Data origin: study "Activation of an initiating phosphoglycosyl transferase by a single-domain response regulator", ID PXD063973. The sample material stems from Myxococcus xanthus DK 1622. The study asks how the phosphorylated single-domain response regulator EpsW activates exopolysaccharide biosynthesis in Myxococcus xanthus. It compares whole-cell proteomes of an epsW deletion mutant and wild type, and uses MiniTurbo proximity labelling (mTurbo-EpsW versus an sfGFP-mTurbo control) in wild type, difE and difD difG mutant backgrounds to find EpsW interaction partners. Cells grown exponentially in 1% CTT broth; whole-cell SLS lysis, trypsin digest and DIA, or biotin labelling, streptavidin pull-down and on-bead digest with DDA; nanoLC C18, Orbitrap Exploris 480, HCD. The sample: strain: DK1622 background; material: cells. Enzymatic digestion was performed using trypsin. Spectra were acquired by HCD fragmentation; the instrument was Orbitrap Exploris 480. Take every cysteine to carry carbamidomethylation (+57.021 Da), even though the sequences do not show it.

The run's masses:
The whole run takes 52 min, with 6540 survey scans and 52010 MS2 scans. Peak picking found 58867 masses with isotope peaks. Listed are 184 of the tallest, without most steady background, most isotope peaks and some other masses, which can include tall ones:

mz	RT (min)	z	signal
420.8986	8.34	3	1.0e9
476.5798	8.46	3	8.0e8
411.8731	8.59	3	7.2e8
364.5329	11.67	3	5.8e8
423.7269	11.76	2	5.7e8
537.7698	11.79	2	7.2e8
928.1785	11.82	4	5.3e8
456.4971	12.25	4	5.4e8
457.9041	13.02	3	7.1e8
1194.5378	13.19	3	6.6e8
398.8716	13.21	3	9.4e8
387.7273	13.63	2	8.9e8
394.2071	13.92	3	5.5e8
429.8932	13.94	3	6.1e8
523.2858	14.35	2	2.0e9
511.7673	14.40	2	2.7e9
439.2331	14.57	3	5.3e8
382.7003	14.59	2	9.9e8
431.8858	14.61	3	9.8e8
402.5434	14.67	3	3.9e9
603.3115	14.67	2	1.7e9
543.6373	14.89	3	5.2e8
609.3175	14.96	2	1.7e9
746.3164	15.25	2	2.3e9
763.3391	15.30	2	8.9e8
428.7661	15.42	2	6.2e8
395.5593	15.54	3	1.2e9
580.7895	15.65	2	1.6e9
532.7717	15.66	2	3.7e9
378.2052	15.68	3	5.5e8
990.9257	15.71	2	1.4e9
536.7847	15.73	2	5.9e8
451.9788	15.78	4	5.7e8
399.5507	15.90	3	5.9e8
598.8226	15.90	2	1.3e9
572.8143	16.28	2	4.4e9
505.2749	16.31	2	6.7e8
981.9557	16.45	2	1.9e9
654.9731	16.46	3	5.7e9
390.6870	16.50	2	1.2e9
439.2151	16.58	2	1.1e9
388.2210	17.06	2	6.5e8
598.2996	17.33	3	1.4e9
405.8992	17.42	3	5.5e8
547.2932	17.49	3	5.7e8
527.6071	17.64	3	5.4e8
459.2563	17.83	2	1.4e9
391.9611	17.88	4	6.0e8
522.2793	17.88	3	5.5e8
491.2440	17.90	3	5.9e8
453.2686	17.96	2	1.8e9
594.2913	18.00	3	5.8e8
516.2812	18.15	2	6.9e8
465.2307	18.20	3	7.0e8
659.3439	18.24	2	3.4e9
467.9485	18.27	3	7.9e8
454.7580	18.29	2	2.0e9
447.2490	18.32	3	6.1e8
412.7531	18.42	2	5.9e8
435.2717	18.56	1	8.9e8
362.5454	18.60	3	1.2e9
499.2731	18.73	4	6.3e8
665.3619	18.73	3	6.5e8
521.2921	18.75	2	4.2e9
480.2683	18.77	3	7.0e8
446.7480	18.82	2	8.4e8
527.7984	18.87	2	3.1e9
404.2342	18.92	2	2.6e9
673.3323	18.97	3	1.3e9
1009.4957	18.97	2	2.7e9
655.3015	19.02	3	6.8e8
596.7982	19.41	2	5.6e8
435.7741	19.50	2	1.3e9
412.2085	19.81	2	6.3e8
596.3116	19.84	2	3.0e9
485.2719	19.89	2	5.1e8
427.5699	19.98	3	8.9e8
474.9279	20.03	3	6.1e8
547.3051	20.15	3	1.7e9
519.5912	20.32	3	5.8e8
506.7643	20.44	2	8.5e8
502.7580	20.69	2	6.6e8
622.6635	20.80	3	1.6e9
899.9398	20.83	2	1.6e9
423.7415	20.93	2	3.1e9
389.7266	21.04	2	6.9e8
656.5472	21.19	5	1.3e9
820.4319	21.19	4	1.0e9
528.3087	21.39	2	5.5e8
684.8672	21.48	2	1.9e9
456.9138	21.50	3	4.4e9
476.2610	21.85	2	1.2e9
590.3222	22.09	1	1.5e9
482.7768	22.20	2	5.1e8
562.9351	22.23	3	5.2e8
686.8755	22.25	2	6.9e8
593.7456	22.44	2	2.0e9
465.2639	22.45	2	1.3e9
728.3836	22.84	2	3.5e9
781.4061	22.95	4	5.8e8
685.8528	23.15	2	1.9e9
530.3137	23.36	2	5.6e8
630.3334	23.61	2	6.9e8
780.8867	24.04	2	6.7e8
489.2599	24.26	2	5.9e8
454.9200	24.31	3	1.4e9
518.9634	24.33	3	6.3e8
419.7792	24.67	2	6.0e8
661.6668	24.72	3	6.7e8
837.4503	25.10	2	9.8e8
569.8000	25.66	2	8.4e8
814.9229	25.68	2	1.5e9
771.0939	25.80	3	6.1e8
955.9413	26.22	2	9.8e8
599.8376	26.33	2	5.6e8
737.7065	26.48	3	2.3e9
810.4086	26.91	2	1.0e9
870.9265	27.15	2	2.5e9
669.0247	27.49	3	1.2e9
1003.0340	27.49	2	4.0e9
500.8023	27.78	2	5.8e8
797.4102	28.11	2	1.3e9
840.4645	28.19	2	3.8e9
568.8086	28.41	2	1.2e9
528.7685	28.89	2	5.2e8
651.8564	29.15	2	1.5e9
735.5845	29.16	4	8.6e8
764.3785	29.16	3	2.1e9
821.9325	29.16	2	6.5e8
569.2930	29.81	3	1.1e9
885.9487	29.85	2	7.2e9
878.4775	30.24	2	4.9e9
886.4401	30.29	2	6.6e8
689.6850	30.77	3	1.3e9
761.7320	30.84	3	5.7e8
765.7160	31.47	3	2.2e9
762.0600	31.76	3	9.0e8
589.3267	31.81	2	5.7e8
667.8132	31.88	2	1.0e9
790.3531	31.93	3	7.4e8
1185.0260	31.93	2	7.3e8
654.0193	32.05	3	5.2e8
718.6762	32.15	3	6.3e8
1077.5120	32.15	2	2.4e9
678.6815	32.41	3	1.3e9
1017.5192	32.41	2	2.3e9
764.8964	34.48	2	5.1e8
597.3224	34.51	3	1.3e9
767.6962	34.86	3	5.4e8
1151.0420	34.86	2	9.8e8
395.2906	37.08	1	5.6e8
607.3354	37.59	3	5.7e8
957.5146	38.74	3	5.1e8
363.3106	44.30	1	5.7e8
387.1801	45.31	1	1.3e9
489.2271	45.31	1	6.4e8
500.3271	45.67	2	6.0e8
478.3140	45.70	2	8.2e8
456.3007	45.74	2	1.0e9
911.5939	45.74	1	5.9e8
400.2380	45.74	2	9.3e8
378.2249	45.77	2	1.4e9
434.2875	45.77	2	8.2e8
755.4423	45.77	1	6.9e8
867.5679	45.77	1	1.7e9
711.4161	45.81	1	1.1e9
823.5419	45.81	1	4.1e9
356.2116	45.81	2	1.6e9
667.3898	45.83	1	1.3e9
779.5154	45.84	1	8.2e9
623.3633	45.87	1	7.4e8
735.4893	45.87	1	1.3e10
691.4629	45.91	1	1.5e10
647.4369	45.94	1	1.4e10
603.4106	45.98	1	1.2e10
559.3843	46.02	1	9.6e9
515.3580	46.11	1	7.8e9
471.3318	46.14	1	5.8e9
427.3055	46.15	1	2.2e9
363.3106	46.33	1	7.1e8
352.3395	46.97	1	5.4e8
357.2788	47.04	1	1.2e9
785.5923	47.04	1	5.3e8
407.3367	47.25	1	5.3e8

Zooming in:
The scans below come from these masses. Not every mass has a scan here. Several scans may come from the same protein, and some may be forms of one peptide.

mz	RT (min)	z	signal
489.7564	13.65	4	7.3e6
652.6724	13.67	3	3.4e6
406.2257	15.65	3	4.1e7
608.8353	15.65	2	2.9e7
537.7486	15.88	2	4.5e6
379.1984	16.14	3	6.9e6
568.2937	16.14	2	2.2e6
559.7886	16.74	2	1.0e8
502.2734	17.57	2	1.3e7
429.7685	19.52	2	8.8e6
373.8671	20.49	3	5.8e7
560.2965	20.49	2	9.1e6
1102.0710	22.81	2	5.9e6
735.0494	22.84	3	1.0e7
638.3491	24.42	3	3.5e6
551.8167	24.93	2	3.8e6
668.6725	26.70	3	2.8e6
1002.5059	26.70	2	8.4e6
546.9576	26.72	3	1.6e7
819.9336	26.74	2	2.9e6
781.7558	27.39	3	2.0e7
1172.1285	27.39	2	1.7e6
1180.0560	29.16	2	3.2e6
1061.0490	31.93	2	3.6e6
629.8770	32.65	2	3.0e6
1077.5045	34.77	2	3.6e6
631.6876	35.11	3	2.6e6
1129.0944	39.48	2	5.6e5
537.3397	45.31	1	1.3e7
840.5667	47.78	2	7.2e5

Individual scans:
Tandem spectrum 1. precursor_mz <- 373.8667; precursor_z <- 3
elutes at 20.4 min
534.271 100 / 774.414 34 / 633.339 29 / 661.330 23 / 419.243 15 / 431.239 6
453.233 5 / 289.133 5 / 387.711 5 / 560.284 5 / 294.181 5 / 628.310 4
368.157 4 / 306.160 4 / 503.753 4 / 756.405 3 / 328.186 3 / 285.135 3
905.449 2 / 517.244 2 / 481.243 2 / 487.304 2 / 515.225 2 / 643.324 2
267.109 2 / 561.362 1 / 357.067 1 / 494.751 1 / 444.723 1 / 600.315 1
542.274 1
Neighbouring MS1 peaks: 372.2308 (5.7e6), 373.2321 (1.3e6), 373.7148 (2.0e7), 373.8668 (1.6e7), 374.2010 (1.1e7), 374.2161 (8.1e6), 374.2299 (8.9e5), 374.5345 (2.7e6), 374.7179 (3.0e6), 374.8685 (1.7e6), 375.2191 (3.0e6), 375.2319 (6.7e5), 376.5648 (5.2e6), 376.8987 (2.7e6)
Peak labels: 294.181 y2, 431.239 y3, 560.284 y4, 661.330 y5, 774.414 y6, 387.711 y6^2+, 905.449 y7, 453.233 y7^2+, 503.753 y8^2+, 542.274 y4-H2O, 643.324 y5-H2O, 756.405 y6-H2O, 444.723 y7-NH3^2+, 494.751 y8-H2O^2+, 368.157 internal-TEH, 481.243 internal-LTEH, 515.225 internal-TEHF
Top candidate: ITMLTEHFK [almost certain]
From: Small ribosomal subunit protein uS15 (rpsO, Q1DAM2)

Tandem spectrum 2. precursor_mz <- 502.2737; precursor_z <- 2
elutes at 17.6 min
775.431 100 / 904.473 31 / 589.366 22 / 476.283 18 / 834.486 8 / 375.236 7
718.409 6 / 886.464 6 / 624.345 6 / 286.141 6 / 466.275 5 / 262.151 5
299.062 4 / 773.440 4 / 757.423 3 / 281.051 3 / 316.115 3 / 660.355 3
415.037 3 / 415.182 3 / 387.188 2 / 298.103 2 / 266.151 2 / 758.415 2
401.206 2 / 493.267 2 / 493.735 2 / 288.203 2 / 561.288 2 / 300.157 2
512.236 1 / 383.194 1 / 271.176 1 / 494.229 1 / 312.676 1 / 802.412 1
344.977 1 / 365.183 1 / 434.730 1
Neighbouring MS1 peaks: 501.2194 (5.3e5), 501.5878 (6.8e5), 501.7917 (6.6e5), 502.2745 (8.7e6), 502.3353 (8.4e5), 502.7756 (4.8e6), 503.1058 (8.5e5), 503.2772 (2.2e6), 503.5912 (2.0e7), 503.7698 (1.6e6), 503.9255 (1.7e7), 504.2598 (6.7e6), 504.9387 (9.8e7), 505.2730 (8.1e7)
Peak labels: 262.151 y2, 375.236 y3, 476.283 y4, 589.366 y5, 718.409 y6, 775.431 y7, 904.473 y8, 286.141 b3, 415.182 b4, 757.423 y7-H2O, 886.464 y8-H2O, 387.188 a4, 493.267 p-H2O^2+, 298.103 internal-EGE-H2O, 300.157 internal-GEL, 316.115 internal-EGE, 401.206 internal-GELT
Top candidate: VEGELTLSR [almost certain]
From: Bactofilin BacP (bacP, Q1D3H2)

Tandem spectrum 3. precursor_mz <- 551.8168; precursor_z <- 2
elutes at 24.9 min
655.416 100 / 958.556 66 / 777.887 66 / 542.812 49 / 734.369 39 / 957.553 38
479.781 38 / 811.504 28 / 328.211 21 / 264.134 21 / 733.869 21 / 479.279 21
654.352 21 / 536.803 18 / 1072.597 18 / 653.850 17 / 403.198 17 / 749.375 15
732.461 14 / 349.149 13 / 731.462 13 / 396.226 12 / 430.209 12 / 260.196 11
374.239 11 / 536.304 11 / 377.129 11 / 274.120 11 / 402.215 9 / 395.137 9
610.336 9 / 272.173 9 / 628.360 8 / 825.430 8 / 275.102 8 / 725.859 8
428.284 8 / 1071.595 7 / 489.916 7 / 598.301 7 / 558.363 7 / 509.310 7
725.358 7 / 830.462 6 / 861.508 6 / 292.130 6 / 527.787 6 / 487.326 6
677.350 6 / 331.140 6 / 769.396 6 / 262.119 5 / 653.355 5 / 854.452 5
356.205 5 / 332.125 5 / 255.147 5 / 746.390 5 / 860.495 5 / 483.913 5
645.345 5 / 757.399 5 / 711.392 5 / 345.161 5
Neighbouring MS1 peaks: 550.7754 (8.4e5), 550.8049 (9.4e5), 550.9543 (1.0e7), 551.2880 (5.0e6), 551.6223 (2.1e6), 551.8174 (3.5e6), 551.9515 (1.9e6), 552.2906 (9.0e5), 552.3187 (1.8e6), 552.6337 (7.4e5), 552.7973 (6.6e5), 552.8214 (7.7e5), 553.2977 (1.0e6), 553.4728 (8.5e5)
Peak labels: 260.196 y2, 374.239 y3, 487.326 y4, 558.363 y5, 655.416 y6, 328.211 y6^2+, 811.504 y8, 292.130 b2, 349.149 b3, 957.553 y9-NH3, 479.279 y9-NH3^2+, 274.120 b2-H2O, 275.102 b2-NH3, 331.140 b3-H2O, 332.125 b3-NH3, 430.209 b4-H2O, 598.301 b6-H2O, 711.392 b7-H2O, 825.430 b8-H2O, 264.134 a2, 542.812 p-H2O^2+, 396.226 internal-PAIN, 509.310 internal-PAINL
Top candidate: QYGVPAINLK [almost certain]
From: Type IV pilus assembly ATPase PilB (pilB, Q1D098)

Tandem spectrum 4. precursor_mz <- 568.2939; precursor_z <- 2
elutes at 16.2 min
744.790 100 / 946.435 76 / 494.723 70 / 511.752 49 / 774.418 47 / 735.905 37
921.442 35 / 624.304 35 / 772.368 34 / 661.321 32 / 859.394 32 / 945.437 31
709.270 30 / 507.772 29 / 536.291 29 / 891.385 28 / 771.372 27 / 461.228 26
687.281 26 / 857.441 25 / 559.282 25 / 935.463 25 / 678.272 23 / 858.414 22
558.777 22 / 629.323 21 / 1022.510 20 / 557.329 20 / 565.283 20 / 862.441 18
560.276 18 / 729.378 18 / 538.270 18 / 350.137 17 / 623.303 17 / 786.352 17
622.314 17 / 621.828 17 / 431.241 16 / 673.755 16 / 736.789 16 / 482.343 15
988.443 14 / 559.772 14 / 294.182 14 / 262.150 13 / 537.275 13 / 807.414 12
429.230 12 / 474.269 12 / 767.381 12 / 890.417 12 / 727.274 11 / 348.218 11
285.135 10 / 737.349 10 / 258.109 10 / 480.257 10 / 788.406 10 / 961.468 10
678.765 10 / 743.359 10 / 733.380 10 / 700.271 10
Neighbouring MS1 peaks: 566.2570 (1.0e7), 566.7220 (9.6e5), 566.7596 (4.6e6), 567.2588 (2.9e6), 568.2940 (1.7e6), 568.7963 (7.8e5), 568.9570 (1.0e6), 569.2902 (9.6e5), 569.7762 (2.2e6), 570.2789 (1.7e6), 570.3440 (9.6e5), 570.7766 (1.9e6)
Relative to scan 1, the neutral mass is about 15.99 Da heavier. Shared peaks include scan 1's y2, y3, y4, y5 and y6. Moved by the same mass, divided by the ion's charge: scan 1's y7 to 921.442, y7^2+ to 461.228, y8^2+ to 511.752.
Peak labels: 294.182 y2, 431.241 y3, 560.276 y4, 661.321 y5, 774.418 y6, 921.442 y7, 461.228 y7^2+, 1022.510 y8, 511.752 y8^2+, 429.230 y7-CH4SO^2+, 536.291 p-CH4SO^2+, 559.282 p-H2O^2+, 559.772 p-NH3^2+
Top candidate: ITM(+15.99)LTEHFK [almost certain]
From: Small ribosomal subunit protein uS15 (rpsO, Q1DAM2)

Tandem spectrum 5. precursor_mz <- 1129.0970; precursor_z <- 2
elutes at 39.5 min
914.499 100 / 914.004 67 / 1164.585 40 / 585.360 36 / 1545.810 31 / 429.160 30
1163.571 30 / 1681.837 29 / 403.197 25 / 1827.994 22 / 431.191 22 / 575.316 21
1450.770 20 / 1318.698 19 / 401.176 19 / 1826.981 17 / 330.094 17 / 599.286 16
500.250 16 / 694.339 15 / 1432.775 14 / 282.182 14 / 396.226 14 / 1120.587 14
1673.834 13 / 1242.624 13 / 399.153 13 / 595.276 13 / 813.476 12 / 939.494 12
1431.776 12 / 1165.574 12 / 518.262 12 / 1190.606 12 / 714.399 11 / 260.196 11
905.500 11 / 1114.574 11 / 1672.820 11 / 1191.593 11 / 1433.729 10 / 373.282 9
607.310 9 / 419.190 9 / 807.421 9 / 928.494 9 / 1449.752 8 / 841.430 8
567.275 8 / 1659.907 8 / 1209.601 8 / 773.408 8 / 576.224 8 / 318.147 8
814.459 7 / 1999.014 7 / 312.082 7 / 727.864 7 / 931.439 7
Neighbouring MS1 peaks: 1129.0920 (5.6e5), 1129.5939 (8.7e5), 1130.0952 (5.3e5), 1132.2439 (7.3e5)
Peak labels: 260.196 y2, 373.282 y3, 585.360 y5, 714.399 y6, 813.476 y7, 928.494 y8, 1190.606 y10, 1318.698 y11, 1431.776 y12, 1545.810 y13, 773.408 y13^2+, 1826.981 y16, 914.004 y16^2+, 431.191 b4, 599.286 b6, 939.494 b9, 1672.820 b15, 905.500 y16-NH3^2+, 1164.585 b11-H2O, 1165.574 b11-NH3, 403.197 a4, 1120.587 p-NH3^2+, 282.182 internal-PAI, 396.226 internal-PAIN, 914.499 y16^2+ 13C, 1432.775 y12 13C, 1673.834 b15 13C, 1827.994 y16 13C
Top candidate: (-17.03)-QYGVPAINLKDFDVEPDIIK [highly likely]
From: Type IV pilus assembly ATPase PilB (pilB, Q1D098)

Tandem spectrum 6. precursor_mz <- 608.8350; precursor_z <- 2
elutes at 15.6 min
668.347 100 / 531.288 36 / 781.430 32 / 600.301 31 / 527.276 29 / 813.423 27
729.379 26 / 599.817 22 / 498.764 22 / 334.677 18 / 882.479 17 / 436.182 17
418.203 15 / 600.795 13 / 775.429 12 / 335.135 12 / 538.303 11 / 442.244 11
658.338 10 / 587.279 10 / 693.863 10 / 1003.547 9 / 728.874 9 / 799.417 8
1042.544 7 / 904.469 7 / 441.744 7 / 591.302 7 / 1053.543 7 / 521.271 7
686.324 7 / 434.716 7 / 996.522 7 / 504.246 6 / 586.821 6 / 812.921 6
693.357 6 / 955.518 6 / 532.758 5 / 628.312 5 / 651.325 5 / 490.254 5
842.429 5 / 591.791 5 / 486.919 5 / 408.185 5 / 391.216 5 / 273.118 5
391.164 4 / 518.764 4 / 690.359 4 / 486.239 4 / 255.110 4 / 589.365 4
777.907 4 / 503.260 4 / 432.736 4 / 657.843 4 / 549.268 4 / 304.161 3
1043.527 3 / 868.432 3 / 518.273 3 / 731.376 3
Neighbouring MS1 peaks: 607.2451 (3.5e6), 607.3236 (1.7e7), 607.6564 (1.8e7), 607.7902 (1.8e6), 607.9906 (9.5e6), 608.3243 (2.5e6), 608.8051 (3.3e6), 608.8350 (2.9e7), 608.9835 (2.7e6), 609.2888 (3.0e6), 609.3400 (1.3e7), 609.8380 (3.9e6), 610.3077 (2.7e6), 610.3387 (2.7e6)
Relative to scan 2, this peptide measures about 213.12 Da heavier. Shared peaks include scan 2's y5, y7 and y8. Shifted by that mass: scan 2's b4 to 628.312 (b6 here).
Peak labels: 589.365 y5, 775.429 y7, 904.469 y8, 1003.547 y9, 442.244 b4, 628.312 b6, 842.429 b8, 955.518 b9, 1042.544 b10
Top candidate: GRVEGELTLSR [highly likely]
From: Bactofilin BacP (bacP, Q1D3H2)

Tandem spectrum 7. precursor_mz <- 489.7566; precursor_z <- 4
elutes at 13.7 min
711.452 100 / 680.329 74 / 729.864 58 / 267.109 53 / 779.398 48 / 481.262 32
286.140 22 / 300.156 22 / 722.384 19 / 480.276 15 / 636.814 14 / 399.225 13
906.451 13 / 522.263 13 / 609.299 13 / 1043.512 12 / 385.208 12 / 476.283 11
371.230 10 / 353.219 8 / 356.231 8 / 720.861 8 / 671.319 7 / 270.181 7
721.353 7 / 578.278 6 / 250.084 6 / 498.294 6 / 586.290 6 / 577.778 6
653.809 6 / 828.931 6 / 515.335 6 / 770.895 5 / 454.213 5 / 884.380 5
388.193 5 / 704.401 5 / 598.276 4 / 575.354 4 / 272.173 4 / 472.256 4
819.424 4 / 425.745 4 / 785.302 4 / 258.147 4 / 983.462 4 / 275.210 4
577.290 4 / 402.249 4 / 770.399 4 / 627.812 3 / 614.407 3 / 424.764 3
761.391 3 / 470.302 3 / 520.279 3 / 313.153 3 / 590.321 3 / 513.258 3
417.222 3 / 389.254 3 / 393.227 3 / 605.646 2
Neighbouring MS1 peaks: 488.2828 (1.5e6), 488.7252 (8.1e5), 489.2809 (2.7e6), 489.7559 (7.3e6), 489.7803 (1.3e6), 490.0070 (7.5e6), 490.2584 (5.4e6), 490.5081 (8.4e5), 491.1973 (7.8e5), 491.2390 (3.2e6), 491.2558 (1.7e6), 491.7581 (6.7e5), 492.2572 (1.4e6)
Peak labels: 275.210 y2, 389.254 y3, 476.283 y4, 575.354 y5, 704.401 y6, 819.424 y7, 906.451 y8, 1043.512 y9, 522.263 y9^2+, 586.290 y10^2+, 636.814 y11^2+, 680.329 y12^2+, 729.864 y13^2+, 779.398 y14^2+, 828.931 y15^2+, 300.156 b3, 399.225 b4, 498.294 b5, 513.258 y9-H2O^2+, 577.290 y10-H2O^2+, 577.778 y10-NH3^2+, 627.812 y11-H2O^2+, 671.319 y12-H2O^2+, 720.861 y13-H2O^2+, 721.353 y13-NH3^2+, 770.399 y14-H2O^2+, 371.230 a4, 470.302 a5, 270.181 internal-AVV, 286.140 internal-DAV, 385.208 internal-DAVV, 578.278 y10-NH3^2+ 13C, 770.895 y14-H2O^2+ 13C
Top candidate: IDAVVVSTQHSDEVSNKK [almost certain]
From: S-adenosylmethionine synthase (metK, Q1CY83)

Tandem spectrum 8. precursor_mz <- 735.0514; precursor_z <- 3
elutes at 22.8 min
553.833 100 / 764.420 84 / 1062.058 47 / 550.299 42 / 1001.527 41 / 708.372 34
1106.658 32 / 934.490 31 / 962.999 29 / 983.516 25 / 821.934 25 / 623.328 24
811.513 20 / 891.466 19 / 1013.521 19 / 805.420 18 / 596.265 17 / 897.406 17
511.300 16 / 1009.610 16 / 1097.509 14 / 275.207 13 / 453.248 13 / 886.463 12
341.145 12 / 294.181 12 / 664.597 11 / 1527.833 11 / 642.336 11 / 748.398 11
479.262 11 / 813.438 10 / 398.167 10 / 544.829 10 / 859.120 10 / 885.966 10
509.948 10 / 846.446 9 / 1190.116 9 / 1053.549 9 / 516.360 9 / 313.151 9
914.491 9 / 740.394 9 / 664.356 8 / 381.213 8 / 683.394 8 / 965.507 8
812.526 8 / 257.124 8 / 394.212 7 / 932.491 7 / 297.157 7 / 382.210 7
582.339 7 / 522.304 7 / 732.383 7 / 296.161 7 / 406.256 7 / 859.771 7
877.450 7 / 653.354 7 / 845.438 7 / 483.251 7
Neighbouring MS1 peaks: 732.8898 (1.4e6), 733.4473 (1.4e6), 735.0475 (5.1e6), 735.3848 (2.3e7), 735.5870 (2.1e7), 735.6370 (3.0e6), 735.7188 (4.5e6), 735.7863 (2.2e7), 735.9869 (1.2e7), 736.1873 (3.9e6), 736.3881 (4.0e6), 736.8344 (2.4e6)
Peak labels: 811.513 y9, 406.256 y9^2+, 1009.610 y11, 1106.658 y12, 553.833 y12^2+, 897.406 b10, 544.829 y12-H2O^2+, 845.438 y19-NH3^2+
Top candidate: AEPQAGQAGSAEPPTPVLVGAGAK [about even]
From: Bactofilin BacP (bacP, Q1D3H2), if the peptide is right

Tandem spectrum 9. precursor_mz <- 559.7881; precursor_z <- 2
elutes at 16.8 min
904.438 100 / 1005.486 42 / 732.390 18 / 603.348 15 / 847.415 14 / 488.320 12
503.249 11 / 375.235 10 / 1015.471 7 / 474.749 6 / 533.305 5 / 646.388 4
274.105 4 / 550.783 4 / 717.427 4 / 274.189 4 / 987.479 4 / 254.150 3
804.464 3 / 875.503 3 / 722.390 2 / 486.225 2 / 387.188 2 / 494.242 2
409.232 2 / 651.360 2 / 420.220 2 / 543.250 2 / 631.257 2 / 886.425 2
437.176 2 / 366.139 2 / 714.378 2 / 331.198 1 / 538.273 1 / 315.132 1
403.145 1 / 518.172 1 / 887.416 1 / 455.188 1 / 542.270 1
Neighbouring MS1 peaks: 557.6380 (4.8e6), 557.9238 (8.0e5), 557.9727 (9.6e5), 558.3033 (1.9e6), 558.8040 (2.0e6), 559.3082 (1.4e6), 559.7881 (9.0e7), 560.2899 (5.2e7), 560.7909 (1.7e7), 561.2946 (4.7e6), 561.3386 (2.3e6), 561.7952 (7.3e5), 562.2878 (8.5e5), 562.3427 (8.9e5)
Peak labels: 274.189 y2, 375.235 y3, 488.320 y4, 603.348 y5, 732.390 y6, 847.415 y7, 904.438 y8, 1005.486 y9, 503.249 y9^2+, 387.188 b4, 631.257 b6, 714.378 y6-H2O, 886.425 y8-H2O, 887.416 y8-NH3, 987.479 y9-H2O, 494.242 y9-H2O^2+, 254.150 b3-H2O, 550.783 p-H2O^2+, 274.105 internal-TGD, 403.145 internal-TGDE
Top candidate: LTGDEDLTVR [almost certain]
From: Bactofilin BacP (bacP, Q1D3H2)
Probable second peptide in the scan: LGPEALEPHR, charge 2, m/z 559.80; its peaks: 409.232 y3, 538.273 y4, 651.360 y5, 722.390 y6

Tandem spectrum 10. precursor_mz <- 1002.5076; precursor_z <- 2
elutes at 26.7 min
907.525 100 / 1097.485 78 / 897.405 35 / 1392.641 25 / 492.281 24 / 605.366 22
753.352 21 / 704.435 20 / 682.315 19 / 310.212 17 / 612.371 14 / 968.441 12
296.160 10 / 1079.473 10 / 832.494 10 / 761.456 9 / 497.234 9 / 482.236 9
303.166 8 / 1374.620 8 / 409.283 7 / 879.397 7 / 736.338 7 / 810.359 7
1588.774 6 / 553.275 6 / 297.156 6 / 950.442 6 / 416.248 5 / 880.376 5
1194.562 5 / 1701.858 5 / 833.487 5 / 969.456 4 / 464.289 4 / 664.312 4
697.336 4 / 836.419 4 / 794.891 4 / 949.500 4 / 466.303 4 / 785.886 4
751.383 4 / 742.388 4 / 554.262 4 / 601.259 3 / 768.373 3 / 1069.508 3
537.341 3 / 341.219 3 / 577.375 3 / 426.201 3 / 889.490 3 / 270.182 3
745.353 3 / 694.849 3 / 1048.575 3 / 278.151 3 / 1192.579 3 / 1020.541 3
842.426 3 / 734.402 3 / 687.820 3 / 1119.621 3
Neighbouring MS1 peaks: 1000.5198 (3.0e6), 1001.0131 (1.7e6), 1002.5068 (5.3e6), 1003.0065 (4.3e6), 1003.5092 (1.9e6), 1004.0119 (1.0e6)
Peak labels: 303.166 y4, 416.248 y5, 612.371 y7, 907.525 y10, 426.201 b4, 497.234 b5, 554.262 b6, 682.315 b7, 753.352 b8, 897.405 b10, 968.441 b11, 1097.485 b12, 1392.641 b15, 1588.774 b17, 1701.858 b18, 664.312 b7-H2O, 879.397 b10-H2O, 880.376 b10-NH3, 950.442 b11-H2O, 1079.473 b12-H2O, 1374.620 b15-H2O, 270.182 internal-LVG, 278.151 internal-PPT-H2O, 296.160 internal-PPT, 297.156 internal-PQA, 310.212 internal-PVL, 341.219 internal-LVGA, 409.283 internal-PVLV, 466.303 internal-PVLVG, 482.236 internal-PQAGQ, 492.281 internal-PPTPV, 537.341 internal-PVLVGA, 553.275 internal-PQAGQA, 605.366 internal-PPTPVL
Top candidate: AEPQAGQAGSAEPPTPVLVGAG [almost certain]
From: Bactofilin BacP (bacP, Q1D3H2)

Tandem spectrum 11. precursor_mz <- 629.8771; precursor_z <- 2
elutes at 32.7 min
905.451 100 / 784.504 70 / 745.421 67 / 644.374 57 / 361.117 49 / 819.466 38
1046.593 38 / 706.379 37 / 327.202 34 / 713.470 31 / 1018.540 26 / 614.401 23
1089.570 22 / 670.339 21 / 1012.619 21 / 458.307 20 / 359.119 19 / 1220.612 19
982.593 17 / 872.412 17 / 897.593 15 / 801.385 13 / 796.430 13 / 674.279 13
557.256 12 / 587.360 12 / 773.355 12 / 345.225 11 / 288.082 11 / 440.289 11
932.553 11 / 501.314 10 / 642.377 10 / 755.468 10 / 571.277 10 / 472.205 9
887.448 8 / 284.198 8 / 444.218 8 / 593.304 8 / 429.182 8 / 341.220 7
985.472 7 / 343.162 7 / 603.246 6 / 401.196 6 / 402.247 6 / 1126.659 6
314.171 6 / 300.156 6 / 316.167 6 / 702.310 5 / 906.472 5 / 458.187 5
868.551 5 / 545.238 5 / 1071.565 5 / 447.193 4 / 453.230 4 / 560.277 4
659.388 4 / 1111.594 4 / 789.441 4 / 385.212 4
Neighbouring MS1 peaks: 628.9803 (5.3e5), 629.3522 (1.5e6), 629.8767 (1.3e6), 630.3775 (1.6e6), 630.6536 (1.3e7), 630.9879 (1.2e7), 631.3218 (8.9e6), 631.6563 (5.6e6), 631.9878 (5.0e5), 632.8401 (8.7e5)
Peak labels: 593.304 y5, 706.379 y6, 819.466 y7, 932.553 y8, 1046.593 y9, 327.202 b3, 440.289 b4, 755.468 y7-CH4SO, 868.551 y8-CH4SO, 982.593 y9-CH4SO
Top candidate: LVNLILM(+15.99)DAIK [almost certain]
From: Type IV pilus assembly ATPase PilB (pilB, Q1D098)
Probable second peptide in the scan: VVDGDAIMAICTGELVAR, charge 3, m/z 630.65; its peaks: 314.171 b3, 345.225 y3, 458.307 y4, 557.256 b6, 644.374 y6, 670.339 b7, 745.421 y7, 801.385 b8, 905.451 y8, 1018.540 y9, 1089.570 y10, 1220.612 y11

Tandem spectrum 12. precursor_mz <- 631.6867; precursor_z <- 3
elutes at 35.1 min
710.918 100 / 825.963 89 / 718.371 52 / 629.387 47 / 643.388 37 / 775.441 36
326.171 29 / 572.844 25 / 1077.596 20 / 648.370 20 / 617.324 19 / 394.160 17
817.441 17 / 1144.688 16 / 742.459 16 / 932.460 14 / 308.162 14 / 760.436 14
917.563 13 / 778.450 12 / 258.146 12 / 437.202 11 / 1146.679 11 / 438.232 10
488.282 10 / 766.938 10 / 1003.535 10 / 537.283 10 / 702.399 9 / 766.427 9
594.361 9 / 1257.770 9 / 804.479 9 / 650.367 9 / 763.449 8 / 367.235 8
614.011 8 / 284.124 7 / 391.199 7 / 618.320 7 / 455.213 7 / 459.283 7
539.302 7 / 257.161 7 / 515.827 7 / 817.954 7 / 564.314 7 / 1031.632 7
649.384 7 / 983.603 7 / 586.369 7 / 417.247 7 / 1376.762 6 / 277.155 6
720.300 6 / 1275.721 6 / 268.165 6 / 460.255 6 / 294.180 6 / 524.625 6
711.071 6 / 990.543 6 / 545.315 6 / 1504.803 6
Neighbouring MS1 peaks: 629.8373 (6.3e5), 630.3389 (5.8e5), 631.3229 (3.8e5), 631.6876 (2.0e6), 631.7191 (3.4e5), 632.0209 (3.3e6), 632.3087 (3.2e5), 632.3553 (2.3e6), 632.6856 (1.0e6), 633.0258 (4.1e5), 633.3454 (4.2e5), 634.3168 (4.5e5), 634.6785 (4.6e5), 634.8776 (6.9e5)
Peak labels: 438.232 y3, 648.370 y5, 804.479 y6, 917.563 y7, 459.283 y7^2+, 515.827 y8^2+, 1144.688 y9, 572.844 y9^2+, 1257.770 y10, 629.387 y10^2+, 710.918 y11^2+, 775.441 y12^2+, 825.963 y13^2+, 257.161 y2-H2O, 258.146 y2-NH3, 702.399 y11-NH3^2+, 766.427 y12-H2O^2+, 766.938 y12-NH3^2+, 817.441 y13-NH3^2+, 326.171 b3-H2O, 455.213 b4-H2O, 277.155 internal-YL, 391.199 internal-YLN, 394.160 internal-TEY
Top candidate: EITEYLNLLRPIYQK [almost certain]
From: S-adenosylmethionine synthase (metK, Q1CY83)
Probable second peptide in the scan: LLAHELTLADVTEALER, charge 3, m/z 632.01; its peaks: 417.247 y3, 488.282 y4, 564.314 b5, 617.324 y5, 718.371 y6, 778.450 b7, 1077.596 b10

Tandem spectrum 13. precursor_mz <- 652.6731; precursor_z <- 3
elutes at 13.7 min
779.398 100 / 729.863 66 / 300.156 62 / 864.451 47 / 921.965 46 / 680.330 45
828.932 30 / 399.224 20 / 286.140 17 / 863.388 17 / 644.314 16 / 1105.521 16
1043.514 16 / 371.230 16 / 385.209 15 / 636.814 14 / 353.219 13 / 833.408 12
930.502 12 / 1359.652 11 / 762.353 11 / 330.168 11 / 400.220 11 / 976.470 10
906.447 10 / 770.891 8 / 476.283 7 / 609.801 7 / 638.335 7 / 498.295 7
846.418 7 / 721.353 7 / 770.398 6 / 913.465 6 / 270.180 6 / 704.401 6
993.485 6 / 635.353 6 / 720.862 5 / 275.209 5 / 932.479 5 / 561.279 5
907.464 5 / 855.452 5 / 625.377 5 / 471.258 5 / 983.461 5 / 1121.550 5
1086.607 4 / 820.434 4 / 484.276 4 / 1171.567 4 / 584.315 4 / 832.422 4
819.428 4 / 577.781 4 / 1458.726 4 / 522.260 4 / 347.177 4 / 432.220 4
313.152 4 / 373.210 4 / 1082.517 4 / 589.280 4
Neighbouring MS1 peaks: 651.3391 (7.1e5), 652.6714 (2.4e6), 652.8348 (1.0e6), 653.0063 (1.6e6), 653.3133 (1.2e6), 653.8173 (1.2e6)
The same neutral mass as scan 7, in a different charge state and at about the same time. The peaks in common include that scan's y8, y9, y9^2+, y11^2+, y12^2+, y13^2+, y14^2+ and y15^2+.
Peak labels: 275.209 y2, 476.283 y4, 704.401 y6, 819.428 y7, 906.447 y8, 1043.514 y9, 522.260 y9^2+, 1171.567 y10, 636.814 y11^2+, 1359.652 y12, 680.330 y12^2+, 1458.726 y13, 729.863 y13^2+, 779.398 y14^2+, 828.932 y15^2+, 864.451 y16^2+, 921.965 y17^2+, 300.156 b3, 399.224 b4, 498.295 b5, 577.781 y10-NH3^2+, 720.862 y13-H2O^2+, 721.353 y13-NH3^2+, 770.398 y14-H2O^2+, 770.891 y14-NH3^2+, 855.452 y16-H2O^2+, 371.230 a4, 270.180 internal-AVV, 286.140 internal-DAV, 385.209 internal-DAVV, 820.434 y7 13C
Top candidate: IDAVVVSTQHSDEVSNKK [almost certain]
From: S-adenosylmethionine synthase (metK, Q1CY83)

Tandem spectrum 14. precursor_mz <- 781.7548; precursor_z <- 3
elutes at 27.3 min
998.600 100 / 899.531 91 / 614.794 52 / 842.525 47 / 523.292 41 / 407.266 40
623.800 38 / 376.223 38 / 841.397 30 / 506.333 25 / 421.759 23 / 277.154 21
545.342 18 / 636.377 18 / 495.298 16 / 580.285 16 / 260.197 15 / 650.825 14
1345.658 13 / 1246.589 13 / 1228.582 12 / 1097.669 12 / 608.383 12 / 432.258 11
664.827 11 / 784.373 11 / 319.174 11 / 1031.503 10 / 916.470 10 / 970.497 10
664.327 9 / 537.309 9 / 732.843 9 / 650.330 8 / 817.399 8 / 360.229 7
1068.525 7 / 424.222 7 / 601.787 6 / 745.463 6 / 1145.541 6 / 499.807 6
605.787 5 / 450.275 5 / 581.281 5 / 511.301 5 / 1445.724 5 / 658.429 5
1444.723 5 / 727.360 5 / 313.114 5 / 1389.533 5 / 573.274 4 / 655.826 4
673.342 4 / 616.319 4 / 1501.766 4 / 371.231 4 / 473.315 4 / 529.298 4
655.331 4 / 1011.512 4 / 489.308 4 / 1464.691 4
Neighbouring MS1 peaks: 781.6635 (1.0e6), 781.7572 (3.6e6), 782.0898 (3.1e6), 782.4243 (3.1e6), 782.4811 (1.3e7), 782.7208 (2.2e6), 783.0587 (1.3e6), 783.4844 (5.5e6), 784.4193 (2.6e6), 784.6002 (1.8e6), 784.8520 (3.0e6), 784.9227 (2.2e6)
Peak labels: 319.174 y3, 432.258 y4, 545.342 y5, 658.429 y6, 745.463 y7, 842.525 y8, 421.759 y8^2+, 899.531 y9, 450.275 y9^2+, 998.600 y10, 499.807 y10^2+, 1097.669 y11, 371.231 b3, 529.298 b5, 616.319 b6, 817.399 b8, 916.470 b9, 1031.503 b10, 1145.541 b11, 573.274 b11^2+, 1246.589 b12, 623.800 b12^2+, 1345.658 b13, 673.342 b13^2+, 1444.723 b14, 1501.766 b15, 1228.582 b12-H2O, 614.794 b12-H2O^2+, 664.327 b13-H2O^2+, 664.827 b13-NH3^2+, 1445.724 b14 13C
Top candidate: KELSASSNVDNTVVGPSILISGR [almost certain]
From: Bactofilin BacP (bacP, Q1D3H2)

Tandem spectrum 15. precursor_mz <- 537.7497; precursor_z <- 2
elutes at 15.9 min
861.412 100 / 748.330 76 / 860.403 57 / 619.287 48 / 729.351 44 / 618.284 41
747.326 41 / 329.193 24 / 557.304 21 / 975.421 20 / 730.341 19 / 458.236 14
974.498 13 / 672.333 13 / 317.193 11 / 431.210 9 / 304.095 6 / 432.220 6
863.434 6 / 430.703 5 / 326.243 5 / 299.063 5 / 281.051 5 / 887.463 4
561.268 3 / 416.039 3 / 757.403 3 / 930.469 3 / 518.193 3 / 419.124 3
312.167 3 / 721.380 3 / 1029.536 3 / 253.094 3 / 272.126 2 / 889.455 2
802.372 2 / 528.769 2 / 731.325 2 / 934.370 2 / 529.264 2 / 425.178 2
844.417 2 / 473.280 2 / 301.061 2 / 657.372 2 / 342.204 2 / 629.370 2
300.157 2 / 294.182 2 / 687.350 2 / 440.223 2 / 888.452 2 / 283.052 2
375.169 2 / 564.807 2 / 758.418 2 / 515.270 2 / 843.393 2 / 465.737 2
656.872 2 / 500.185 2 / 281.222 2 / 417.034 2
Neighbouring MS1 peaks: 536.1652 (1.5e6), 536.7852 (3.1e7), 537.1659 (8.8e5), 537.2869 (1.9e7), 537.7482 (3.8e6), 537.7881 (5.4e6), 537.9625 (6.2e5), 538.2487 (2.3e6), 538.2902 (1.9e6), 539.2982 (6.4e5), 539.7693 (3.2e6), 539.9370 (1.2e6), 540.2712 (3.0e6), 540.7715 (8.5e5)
Peak labels: 329.193 y3, 458.236 y4, 557.304 y5, 672.333 y6, 729.351 y7, 860.403 y8, 430.703 y8^2+, 975.421 y9, 518.193 b5, 312.167 y3-NH3, 440.223 y4-H2O, 500.185 b5-H2O, 272.126 internal-GDV, 304.095 internal-DMG, 419.124 internal-DMGD
Top candidate: VDMGDVEPGR [almost certain]
From: Bactofilin BacP (bacP, Q1D3H2)
Probable second peptide in the scan: VLIEGEDAAR, charge 2, m/z 536.78; its peaks: 317.193 y3, 326.243 b3, 432.220 y4, 618.284 y6, 747.326 y7

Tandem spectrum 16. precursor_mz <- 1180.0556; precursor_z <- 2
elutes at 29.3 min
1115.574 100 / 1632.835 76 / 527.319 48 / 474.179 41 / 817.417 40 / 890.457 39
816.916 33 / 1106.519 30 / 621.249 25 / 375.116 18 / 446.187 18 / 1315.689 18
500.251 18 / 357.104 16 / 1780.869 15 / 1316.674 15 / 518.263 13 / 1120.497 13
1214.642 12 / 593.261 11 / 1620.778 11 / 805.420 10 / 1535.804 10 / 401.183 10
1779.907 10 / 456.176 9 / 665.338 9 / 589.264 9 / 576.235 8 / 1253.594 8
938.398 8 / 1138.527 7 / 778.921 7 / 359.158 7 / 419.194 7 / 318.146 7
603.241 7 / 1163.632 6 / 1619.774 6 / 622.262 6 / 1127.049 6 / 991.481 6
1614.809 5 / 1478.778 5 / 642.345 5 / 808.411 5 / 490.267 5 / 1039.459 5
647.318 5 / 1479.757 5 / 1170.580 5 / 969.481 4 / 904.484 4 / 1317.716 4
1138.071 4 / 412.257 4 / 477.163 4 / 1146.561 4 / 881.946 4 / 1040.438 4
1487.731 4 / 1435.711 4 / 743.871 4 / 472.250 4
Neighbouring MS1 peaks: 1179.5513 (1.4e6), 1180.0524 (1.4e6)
Peak labels: none
Top candidate: unidentified

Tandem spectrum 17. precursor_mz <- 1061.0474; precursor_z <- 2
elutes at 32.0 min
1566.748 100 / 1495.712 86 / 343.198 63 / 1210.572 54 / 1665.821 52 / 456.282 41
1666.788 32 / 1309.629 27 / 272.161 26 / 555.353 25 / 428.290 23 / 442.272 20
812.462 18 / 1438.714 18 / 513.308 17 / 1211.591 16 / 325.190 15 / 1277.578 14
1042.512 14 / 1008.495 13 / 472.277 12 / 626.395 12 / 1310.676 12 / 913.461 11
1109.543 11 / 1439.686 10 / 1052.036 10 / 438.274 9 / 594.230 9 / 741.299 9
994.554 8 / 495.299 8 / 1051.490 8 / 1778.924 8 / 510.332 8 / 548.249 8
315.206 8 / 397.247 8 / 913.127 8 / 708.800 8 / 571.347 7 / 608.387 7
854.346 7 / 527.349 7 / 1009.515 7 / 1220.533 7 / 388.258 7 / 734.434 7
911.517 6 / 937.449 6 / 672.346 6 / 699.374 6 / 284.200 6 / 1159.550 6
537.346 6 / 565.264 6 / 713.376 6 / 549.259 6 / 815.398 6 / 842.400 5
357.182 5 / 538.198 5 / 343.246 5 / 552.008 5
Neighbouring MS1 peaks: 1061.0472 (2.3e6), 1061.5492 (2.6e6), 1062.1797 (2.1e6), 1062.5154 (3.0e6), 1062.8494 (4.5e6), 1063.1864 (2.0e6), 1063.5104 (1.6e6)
Peak labels: 472.277 y4, 571.347 y5, 1008.495 y8, 1109.543 y9, 1210.572 y10, 1309.629 y11, 1438.714 y12, 1495.712 y13, 1566.748 y14, 1665.821 y15, 1778.924 y16, 272.161 b3, 343.198 b4, 456.282 b5, 555.353 b6, 626.395 b7, 812.462 b9, 911.517 b10, 325.190 b4-H2O, 438.274 b5-H2O, 537.346 b6-H2O, 608.387 b7-H2O, 994.554 b11-H2O, 315.206 a4, 428.290 a5, 1052.036 p-H2O^2+, 538.198 internal-CYVD
Top candidate: TGLAIVAGEVTTNCYVDIPK [almost certain]
From: S-adenosylmethionine synthase (metK, Q1CY83)

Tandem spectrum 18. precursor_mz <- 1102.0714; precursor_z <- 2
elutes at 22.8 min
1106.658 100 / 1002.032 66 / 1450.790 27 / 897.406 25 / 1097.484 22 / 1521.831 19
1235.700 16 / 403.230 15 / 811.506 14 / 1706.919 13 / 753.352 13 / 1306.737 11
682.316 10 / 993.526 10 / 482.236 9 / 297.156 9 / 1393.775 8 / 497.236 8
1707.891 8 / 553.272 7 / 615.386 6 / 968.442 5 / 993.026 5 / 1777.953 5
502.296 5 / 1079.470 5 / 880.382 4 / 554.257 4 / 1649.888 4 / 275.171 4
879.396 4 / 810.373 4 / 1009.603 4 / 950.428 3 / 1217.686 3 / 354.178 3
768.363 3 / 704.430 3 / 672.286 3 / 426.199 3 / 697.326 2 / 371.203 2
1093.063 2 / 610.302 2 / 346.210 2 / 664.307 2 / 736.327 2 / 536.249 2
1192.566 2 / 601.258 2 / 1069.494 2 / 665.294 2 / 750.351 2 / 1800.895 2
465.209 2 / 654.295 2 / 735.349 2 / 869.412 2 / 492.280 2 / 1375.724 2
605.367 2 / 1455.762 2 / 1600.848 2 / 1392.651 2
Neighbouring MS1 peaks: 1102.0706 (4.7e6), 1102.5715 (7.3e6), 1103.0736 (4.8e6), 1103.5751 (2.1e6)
Relative to scan 10, this peptide measures about 199.13 Da heavier. Shared peaks include scan 10's b5, b6, b7, b8, b10, b11, b12 and b15. Moved by the same mass: scan 10's y4 to 502.296 (y6 here), y5 to 615.386 (y7 here), y7 to 811.506 (y9 here), y10 to 1106.658 (y12 here).
Peak labels: 275.171 y3, 346.210 y4, 403.230 y5, 502.296 y6, 615.386 y7, 811.506 y9, 1009.603 y11, 1106.658 y12, 1235.700 y13, 1306.737 y14, 1393.775 y15, 1450.790 y16, 1521.831 y17, 1649.888 y18, 1706.919 y19, 1777.953 y20, 1002.032 y22^2+, 426.199 b4, 497.236 b5, 554.257 b6, 682.316 b7, 753.352 b8, 810.373 b9, 897.406 b10, 968.442 b11, 1097.484 b12, 1392.651 b15, 1217.686 y13-H2O, 993.026 y22-H2O^2+, 993.526 y22-NH3^2+, 536.249 b6-H2O, 664.307 b7-H2O, 665.294 b7-NH3, 735.349 b8-H2O, 736.327 b8-NH3, 879.396 b10-H2O, 880.382 b10-NH3, 950.428 b11-H2O, 1079.470 b12-H2O, 869.412 a10, 1069.494 a12, 1093.063 p-H2O^2+, 297.156 internal-PQA, 354.178 internal-PQAG, 482.236 internal-PQAGQ, 492.280 internal-PPTPV, 553.272 internal-PQAGQA, 605.367 internal-PPTPVL
Top candidate: AEPQAGQAGSAEPPTPVLVGAGAK [almost certain]
From: Bactofilin BacP (bacP, Q1D3H2)

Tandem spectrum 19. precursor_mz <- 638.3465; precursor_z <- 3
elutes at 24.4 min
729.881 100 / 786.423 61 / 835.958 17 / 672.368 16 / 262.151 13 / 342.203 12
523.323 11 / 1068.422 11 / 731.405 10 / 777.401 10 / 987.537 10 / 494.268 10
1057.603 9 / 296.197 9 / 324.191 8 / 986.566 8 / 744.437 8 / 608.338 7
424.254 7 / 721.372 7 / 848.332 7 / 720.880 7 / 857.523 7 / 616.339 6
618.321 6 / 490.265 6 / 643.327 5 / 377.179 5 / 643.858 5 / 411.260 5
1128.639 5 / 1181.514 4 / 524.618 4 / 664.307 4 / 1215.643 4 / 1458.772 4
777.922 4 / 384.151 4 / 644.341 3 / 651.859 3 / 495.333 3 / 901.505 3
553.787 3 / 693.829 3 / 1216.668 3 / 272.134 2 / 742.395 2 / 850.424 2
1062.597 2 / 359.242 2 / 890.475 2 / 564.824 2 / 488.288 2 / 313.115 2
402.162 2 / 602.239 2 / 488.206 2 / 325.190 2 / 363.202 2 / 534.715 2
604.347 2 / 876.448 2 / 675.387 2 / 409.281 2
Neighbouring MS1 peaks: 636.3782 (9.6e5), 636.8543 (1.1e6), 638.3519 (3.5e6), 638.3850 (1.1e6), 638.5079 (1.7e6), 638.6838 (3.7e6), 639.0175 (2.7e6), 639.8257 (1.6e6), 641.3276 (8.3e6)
Peak labels: 359.242 y3, 488.288 y4, 616.339 y5, 744.437 y6, 857.523 y7, 986.566 y8, 1057.603 y9, 1128.639 y10, 564.824 y10^2+, 608.338 y11^2+, 643.858 y12^2+, 672.368 y13^2+, 729.881 y14^2+, 786.423 y15^2+, 524.618 y15^3+, 835.958 y16^2+, 342.203 b3, 720.880 y14-H2O^2+, 721.372 y14-NH3^2+, 324.191 b3-H2O
Top candidate: ELVIN(+0.98)GASAAELKQEAIR [almost certain]
From: Type IV pilus assembly ATPase PilB (pilB, Q1D098)

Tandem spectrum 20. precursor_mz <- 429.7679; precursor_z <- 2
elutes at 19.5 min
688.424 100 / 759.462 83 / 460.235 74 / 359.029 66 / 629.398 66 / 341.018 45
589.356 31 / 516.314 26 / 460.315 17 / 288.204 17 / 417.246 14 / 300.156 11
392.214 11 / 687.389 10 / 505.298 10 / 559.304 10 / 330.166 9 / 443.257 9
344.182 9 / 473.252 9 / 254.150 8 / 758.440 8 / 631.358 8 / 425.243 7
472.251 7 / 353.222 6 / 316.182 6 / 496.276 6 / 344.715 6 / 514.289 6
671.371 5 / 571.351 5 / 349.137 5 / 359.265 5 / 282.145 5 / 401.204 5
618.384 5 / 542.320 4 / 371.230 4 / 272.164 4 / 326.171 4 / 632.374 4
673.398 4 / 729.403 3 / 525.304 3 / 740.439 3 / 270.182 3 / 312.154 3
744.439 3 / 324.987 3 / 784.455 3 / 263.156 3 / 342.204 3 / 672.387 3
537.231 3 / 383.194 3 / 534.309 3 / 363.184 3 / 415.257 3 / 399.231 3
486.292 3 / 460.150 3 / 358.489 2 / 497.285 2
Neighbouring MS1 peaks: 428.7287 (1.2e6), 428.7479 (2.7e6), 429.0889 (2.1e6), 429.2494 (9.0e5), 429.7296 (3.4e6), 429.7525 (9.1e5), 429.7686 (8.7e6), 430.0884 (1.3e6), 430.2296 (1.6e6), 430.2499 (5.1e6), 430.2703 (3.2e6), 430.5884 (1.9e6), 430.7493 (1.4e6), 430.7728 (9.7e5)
Peak labels: 359.265 y3, 460.315 y4, 589.356 y5, 688.424 y6, 344.715 y6^2+, 759.462 y7, 270.182 b3, 399.231 b4, 571.351 y5-H2O, 371.230 y7-H2O^2+, 312.154 internal-VET-H2O, 326.171 internal-ETL-H2O, 330.166 internal-VET, 344.182 internal-ETL, 401.204 internal-AVET
Top candidate: VAVETLVK [almost certain]
From: S-adenosylmethionine synthase (metK, Q1CY83)
Probable second peptide in the scan: EGLVPMGR, charge 2, m/z 429.73; its peaks: 300.156 b3, 363.184 y3, 460.235 y4, 496.276 b5, 559.304 y5, 672.387 y6, 729.403 y7

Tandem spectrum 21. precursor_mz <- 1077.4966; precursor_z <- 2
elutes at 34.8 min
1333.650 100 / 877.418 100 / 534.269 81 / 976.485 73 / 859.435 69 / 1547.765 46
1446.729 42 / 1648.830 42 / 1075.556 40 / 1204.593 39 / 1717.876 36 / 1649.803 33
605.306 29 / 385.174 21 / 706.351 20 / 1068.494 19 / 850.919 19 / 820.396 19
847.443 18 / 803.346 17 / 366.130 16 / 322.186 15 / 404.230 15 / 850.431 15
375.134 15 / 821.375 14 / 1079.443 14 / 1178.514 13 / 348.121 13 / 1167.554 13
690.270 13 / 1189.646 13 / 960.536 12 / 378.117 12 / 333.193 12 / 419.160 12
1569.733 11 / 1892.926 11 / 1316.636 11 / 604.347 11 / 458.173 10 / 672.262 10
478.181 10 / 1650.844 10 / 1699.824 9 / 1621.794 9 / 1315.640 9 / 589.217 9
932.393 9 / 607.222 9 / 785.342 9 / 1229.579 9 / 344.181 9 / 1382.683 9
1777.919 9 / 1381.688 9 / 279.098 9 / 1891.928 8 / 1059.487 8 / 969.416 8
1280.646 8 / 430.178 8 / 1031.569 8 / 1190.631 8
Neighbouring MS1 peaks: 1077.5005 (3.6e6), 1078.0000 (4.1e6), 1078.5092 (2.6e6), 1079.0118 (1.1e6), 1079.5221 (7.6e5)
Peak labels: 322.186 y2, 534.269 y4, 605.306 y5, 706.351 y6, 820.396 y7, 877.418 y8, 976.485 y9, 1075.556 y10, 1204.593 y11, 1333.650 y12, 1446.729 y13, 1547.765 y14, 1648.830 y15, 1891.928 y18, 378.117 b3, 607.222 b6, 1079.443 b10, 1178.514 b11, 1315.640 y12-H2O, 1316.636 y12-NH3, 589.217 b6-H2O, 690.270 b7-H2O, 803.346 b8-H2O, 932.393 b9-H2O, 1068.494 p-H2O^2+, 344.181 internal-TLE, 375.134 internal-MDGA, 385.174 internal-TAPD, 1892.926 y18 13C
Top candidate: MMDGATTLEEVVGNTAPDRF [almost certain]
From: Type IV pilus assembly ATPase PilB (pilB, Q1D098)
Probable second peptide in the scan: YDSAPATDGSGTALGWTVAWK, charge 2, m/z 1077.51; its peaks: 279.098 b2, 333.193 y2, 366.130 b3, 404.230 y3, 604.347 y5, 960.536 y8, 1031.569 y9, 1189.646 y11

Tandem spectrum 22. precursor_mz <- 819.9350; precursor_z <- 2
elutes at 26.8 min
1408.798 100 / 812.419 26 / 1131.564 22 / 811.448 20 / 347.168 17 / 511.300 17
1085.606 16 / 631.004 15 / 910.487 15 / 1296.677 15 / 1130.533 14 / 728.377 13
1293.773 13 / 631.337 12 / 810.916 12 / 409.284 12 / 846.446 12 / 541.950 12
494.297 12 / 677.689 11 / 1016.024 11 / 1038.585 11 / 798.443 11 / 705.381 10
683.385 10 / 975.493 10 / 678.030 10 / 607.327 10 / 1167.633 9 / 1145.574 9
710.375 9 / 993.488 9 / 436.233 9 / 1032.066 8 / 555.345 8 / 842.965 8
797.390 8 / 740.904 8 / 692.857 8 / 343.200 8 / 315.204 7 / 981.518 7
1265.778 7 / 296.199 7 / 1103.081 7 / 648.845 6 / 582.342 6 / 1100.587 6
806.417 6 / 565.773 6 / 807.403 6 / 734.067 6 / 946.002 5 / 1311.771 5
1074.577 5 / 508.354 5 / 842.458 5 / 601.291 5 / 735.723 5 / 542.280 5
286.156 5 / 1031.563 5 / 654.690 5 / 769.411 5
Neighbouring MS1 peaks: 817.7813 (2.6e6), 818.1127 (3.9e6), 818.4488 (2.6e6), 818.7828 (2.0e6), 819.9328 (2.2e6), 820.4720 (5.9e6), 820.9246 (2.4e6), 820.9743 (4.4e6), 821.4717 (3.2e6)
Peak labels: 494.297 y4, 710.375 y6, 1038.585 y9, 1167.633 y10, 1296.677 y11, 648.845 y11^2+, 705.381 y12^2+, 740.904 y13^2+, 769.411 y14^2+, 343.200 b4, 601.291 b6, 1145.574 b11, 315.204 a4
Top candidate: TGAIEESKLTDFLSK [almost certain]
From: Type IV pilus assembly ATPase PilB (pilB, Q1D098)
Probable second peptide in the scan: RGQGPETTIVHHAAPAPVAASVGVEYTAPAAPR, charge 4, m/z 820.43; its peaks: 511.300 y5, 582.342 y6, 683.385 y7, 846.446 y8, 975.493 y9

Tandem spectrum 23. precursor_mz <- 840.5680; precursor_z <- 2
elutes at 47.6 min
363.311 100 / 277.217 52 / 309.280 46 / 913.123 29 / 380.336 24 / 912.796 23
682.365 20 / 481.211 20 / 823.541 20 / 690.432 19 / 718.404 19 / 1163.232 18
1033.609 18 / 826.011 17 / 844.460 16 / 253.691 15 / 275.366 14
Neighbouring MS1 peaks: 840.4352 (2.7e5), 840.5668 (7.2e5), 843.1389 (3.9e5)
Peak labels: none
Top candidate: no confident match

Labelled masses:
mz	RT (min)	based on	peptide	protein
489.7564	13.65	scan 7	IDAVVVSTQHSDEVSNKK	metK
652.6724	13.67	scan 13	IDAVVVSTQHSDEVSNKK	metK
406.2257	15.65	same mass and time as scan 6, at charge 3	GRVEGELTLSR	bacP
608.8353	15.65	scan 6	GRVEGELTLSR	bacP
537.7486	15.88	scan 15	VDMGDVEPGR	bacP
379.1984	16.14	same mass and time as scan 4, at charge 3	ITM(+15.99)LTEHFK	rpsO
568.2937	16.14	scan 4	ITM(+15.99)LTEHFK	rpsO
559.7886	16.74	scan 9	LTGDEDLTVR	bacP
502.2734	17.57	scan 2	VEGELTLSR	bacP
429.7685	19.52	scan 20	VAVETLVK	metK
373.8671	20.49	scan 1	ITMLTEHFK	rpsO
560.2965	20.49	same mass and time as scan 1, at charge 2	ITMLTEHFK	rpsO
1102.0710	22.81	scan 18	AEPQAGQAGSAEPPTPVLVGAGAK	bacP
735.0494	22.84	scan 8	AEPQAGQAGSAEPPTPVLVGAGAK (uncertain)	bacP, if the peptide is right
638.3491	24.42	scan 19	ELVIN(+0.98)GASAAELKQEAIR	pilB
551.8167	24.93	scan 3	QYGVPAINLK	pilB
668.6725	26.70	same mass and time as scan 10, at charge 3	AEPQAGQAGSAEPPTPVLVGAG	bacP
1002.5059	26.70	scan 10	AEPQAGQAGSAEPPTPVLVGAG	bacP
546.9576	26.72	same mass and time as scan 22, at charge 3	TGAIEESKLTDFLSK	pilB
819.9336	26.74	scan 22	TGAIEESKLTDFLSK	pilB
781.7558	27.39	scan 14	KELSASSNVDNTVVGPSILISGR	bacP
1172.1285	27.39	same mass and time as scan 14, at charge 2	KELSASSNVDNTVVGPSILISGR	bacP
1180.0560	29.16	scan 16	not assigned	-
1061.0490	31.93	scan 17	TGLAIVAGEVTTNCYVDIPK	metK
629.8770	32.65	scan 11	LVNLILM(+15.99)DAIK	pilB
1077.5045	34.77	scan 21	MMDGATTLEEVVGNTAPDRF	pilB
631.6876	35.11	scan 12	EITEYLNLLRPIYQK	metK
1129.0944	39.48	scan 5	(-17.03)-QYGVPAINLKDFDVEPDIIK	pilB
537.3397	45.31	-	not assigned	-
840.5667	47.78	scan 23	not assigned	-

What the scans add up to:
- Scans 2, 6, 9, 10, 14, 15 and 18: 7 peptides of Bactofilin BacP (bacP, Q1D3H2). These scans cover residues 5-48, 112-121 and 207-230 of its 240 residues. Scan 8 may belong here too.
- Scans 3, 5, 11, 19, 21 and 22: 6 peptides of Type IV pilus assembly ATPase PilB (pilB, Q1D098). These scans cover residues 41-75, 182-192, 516-533 and 547-566 of its 566 residues.
- Scans 7, 12, 13, 17 and 20: 4 peptides of S-adenosylmethionine synthase (metK, Q1CY83). These scans cover residues 41-68, 179-196 and 338-352 of its 396 residues.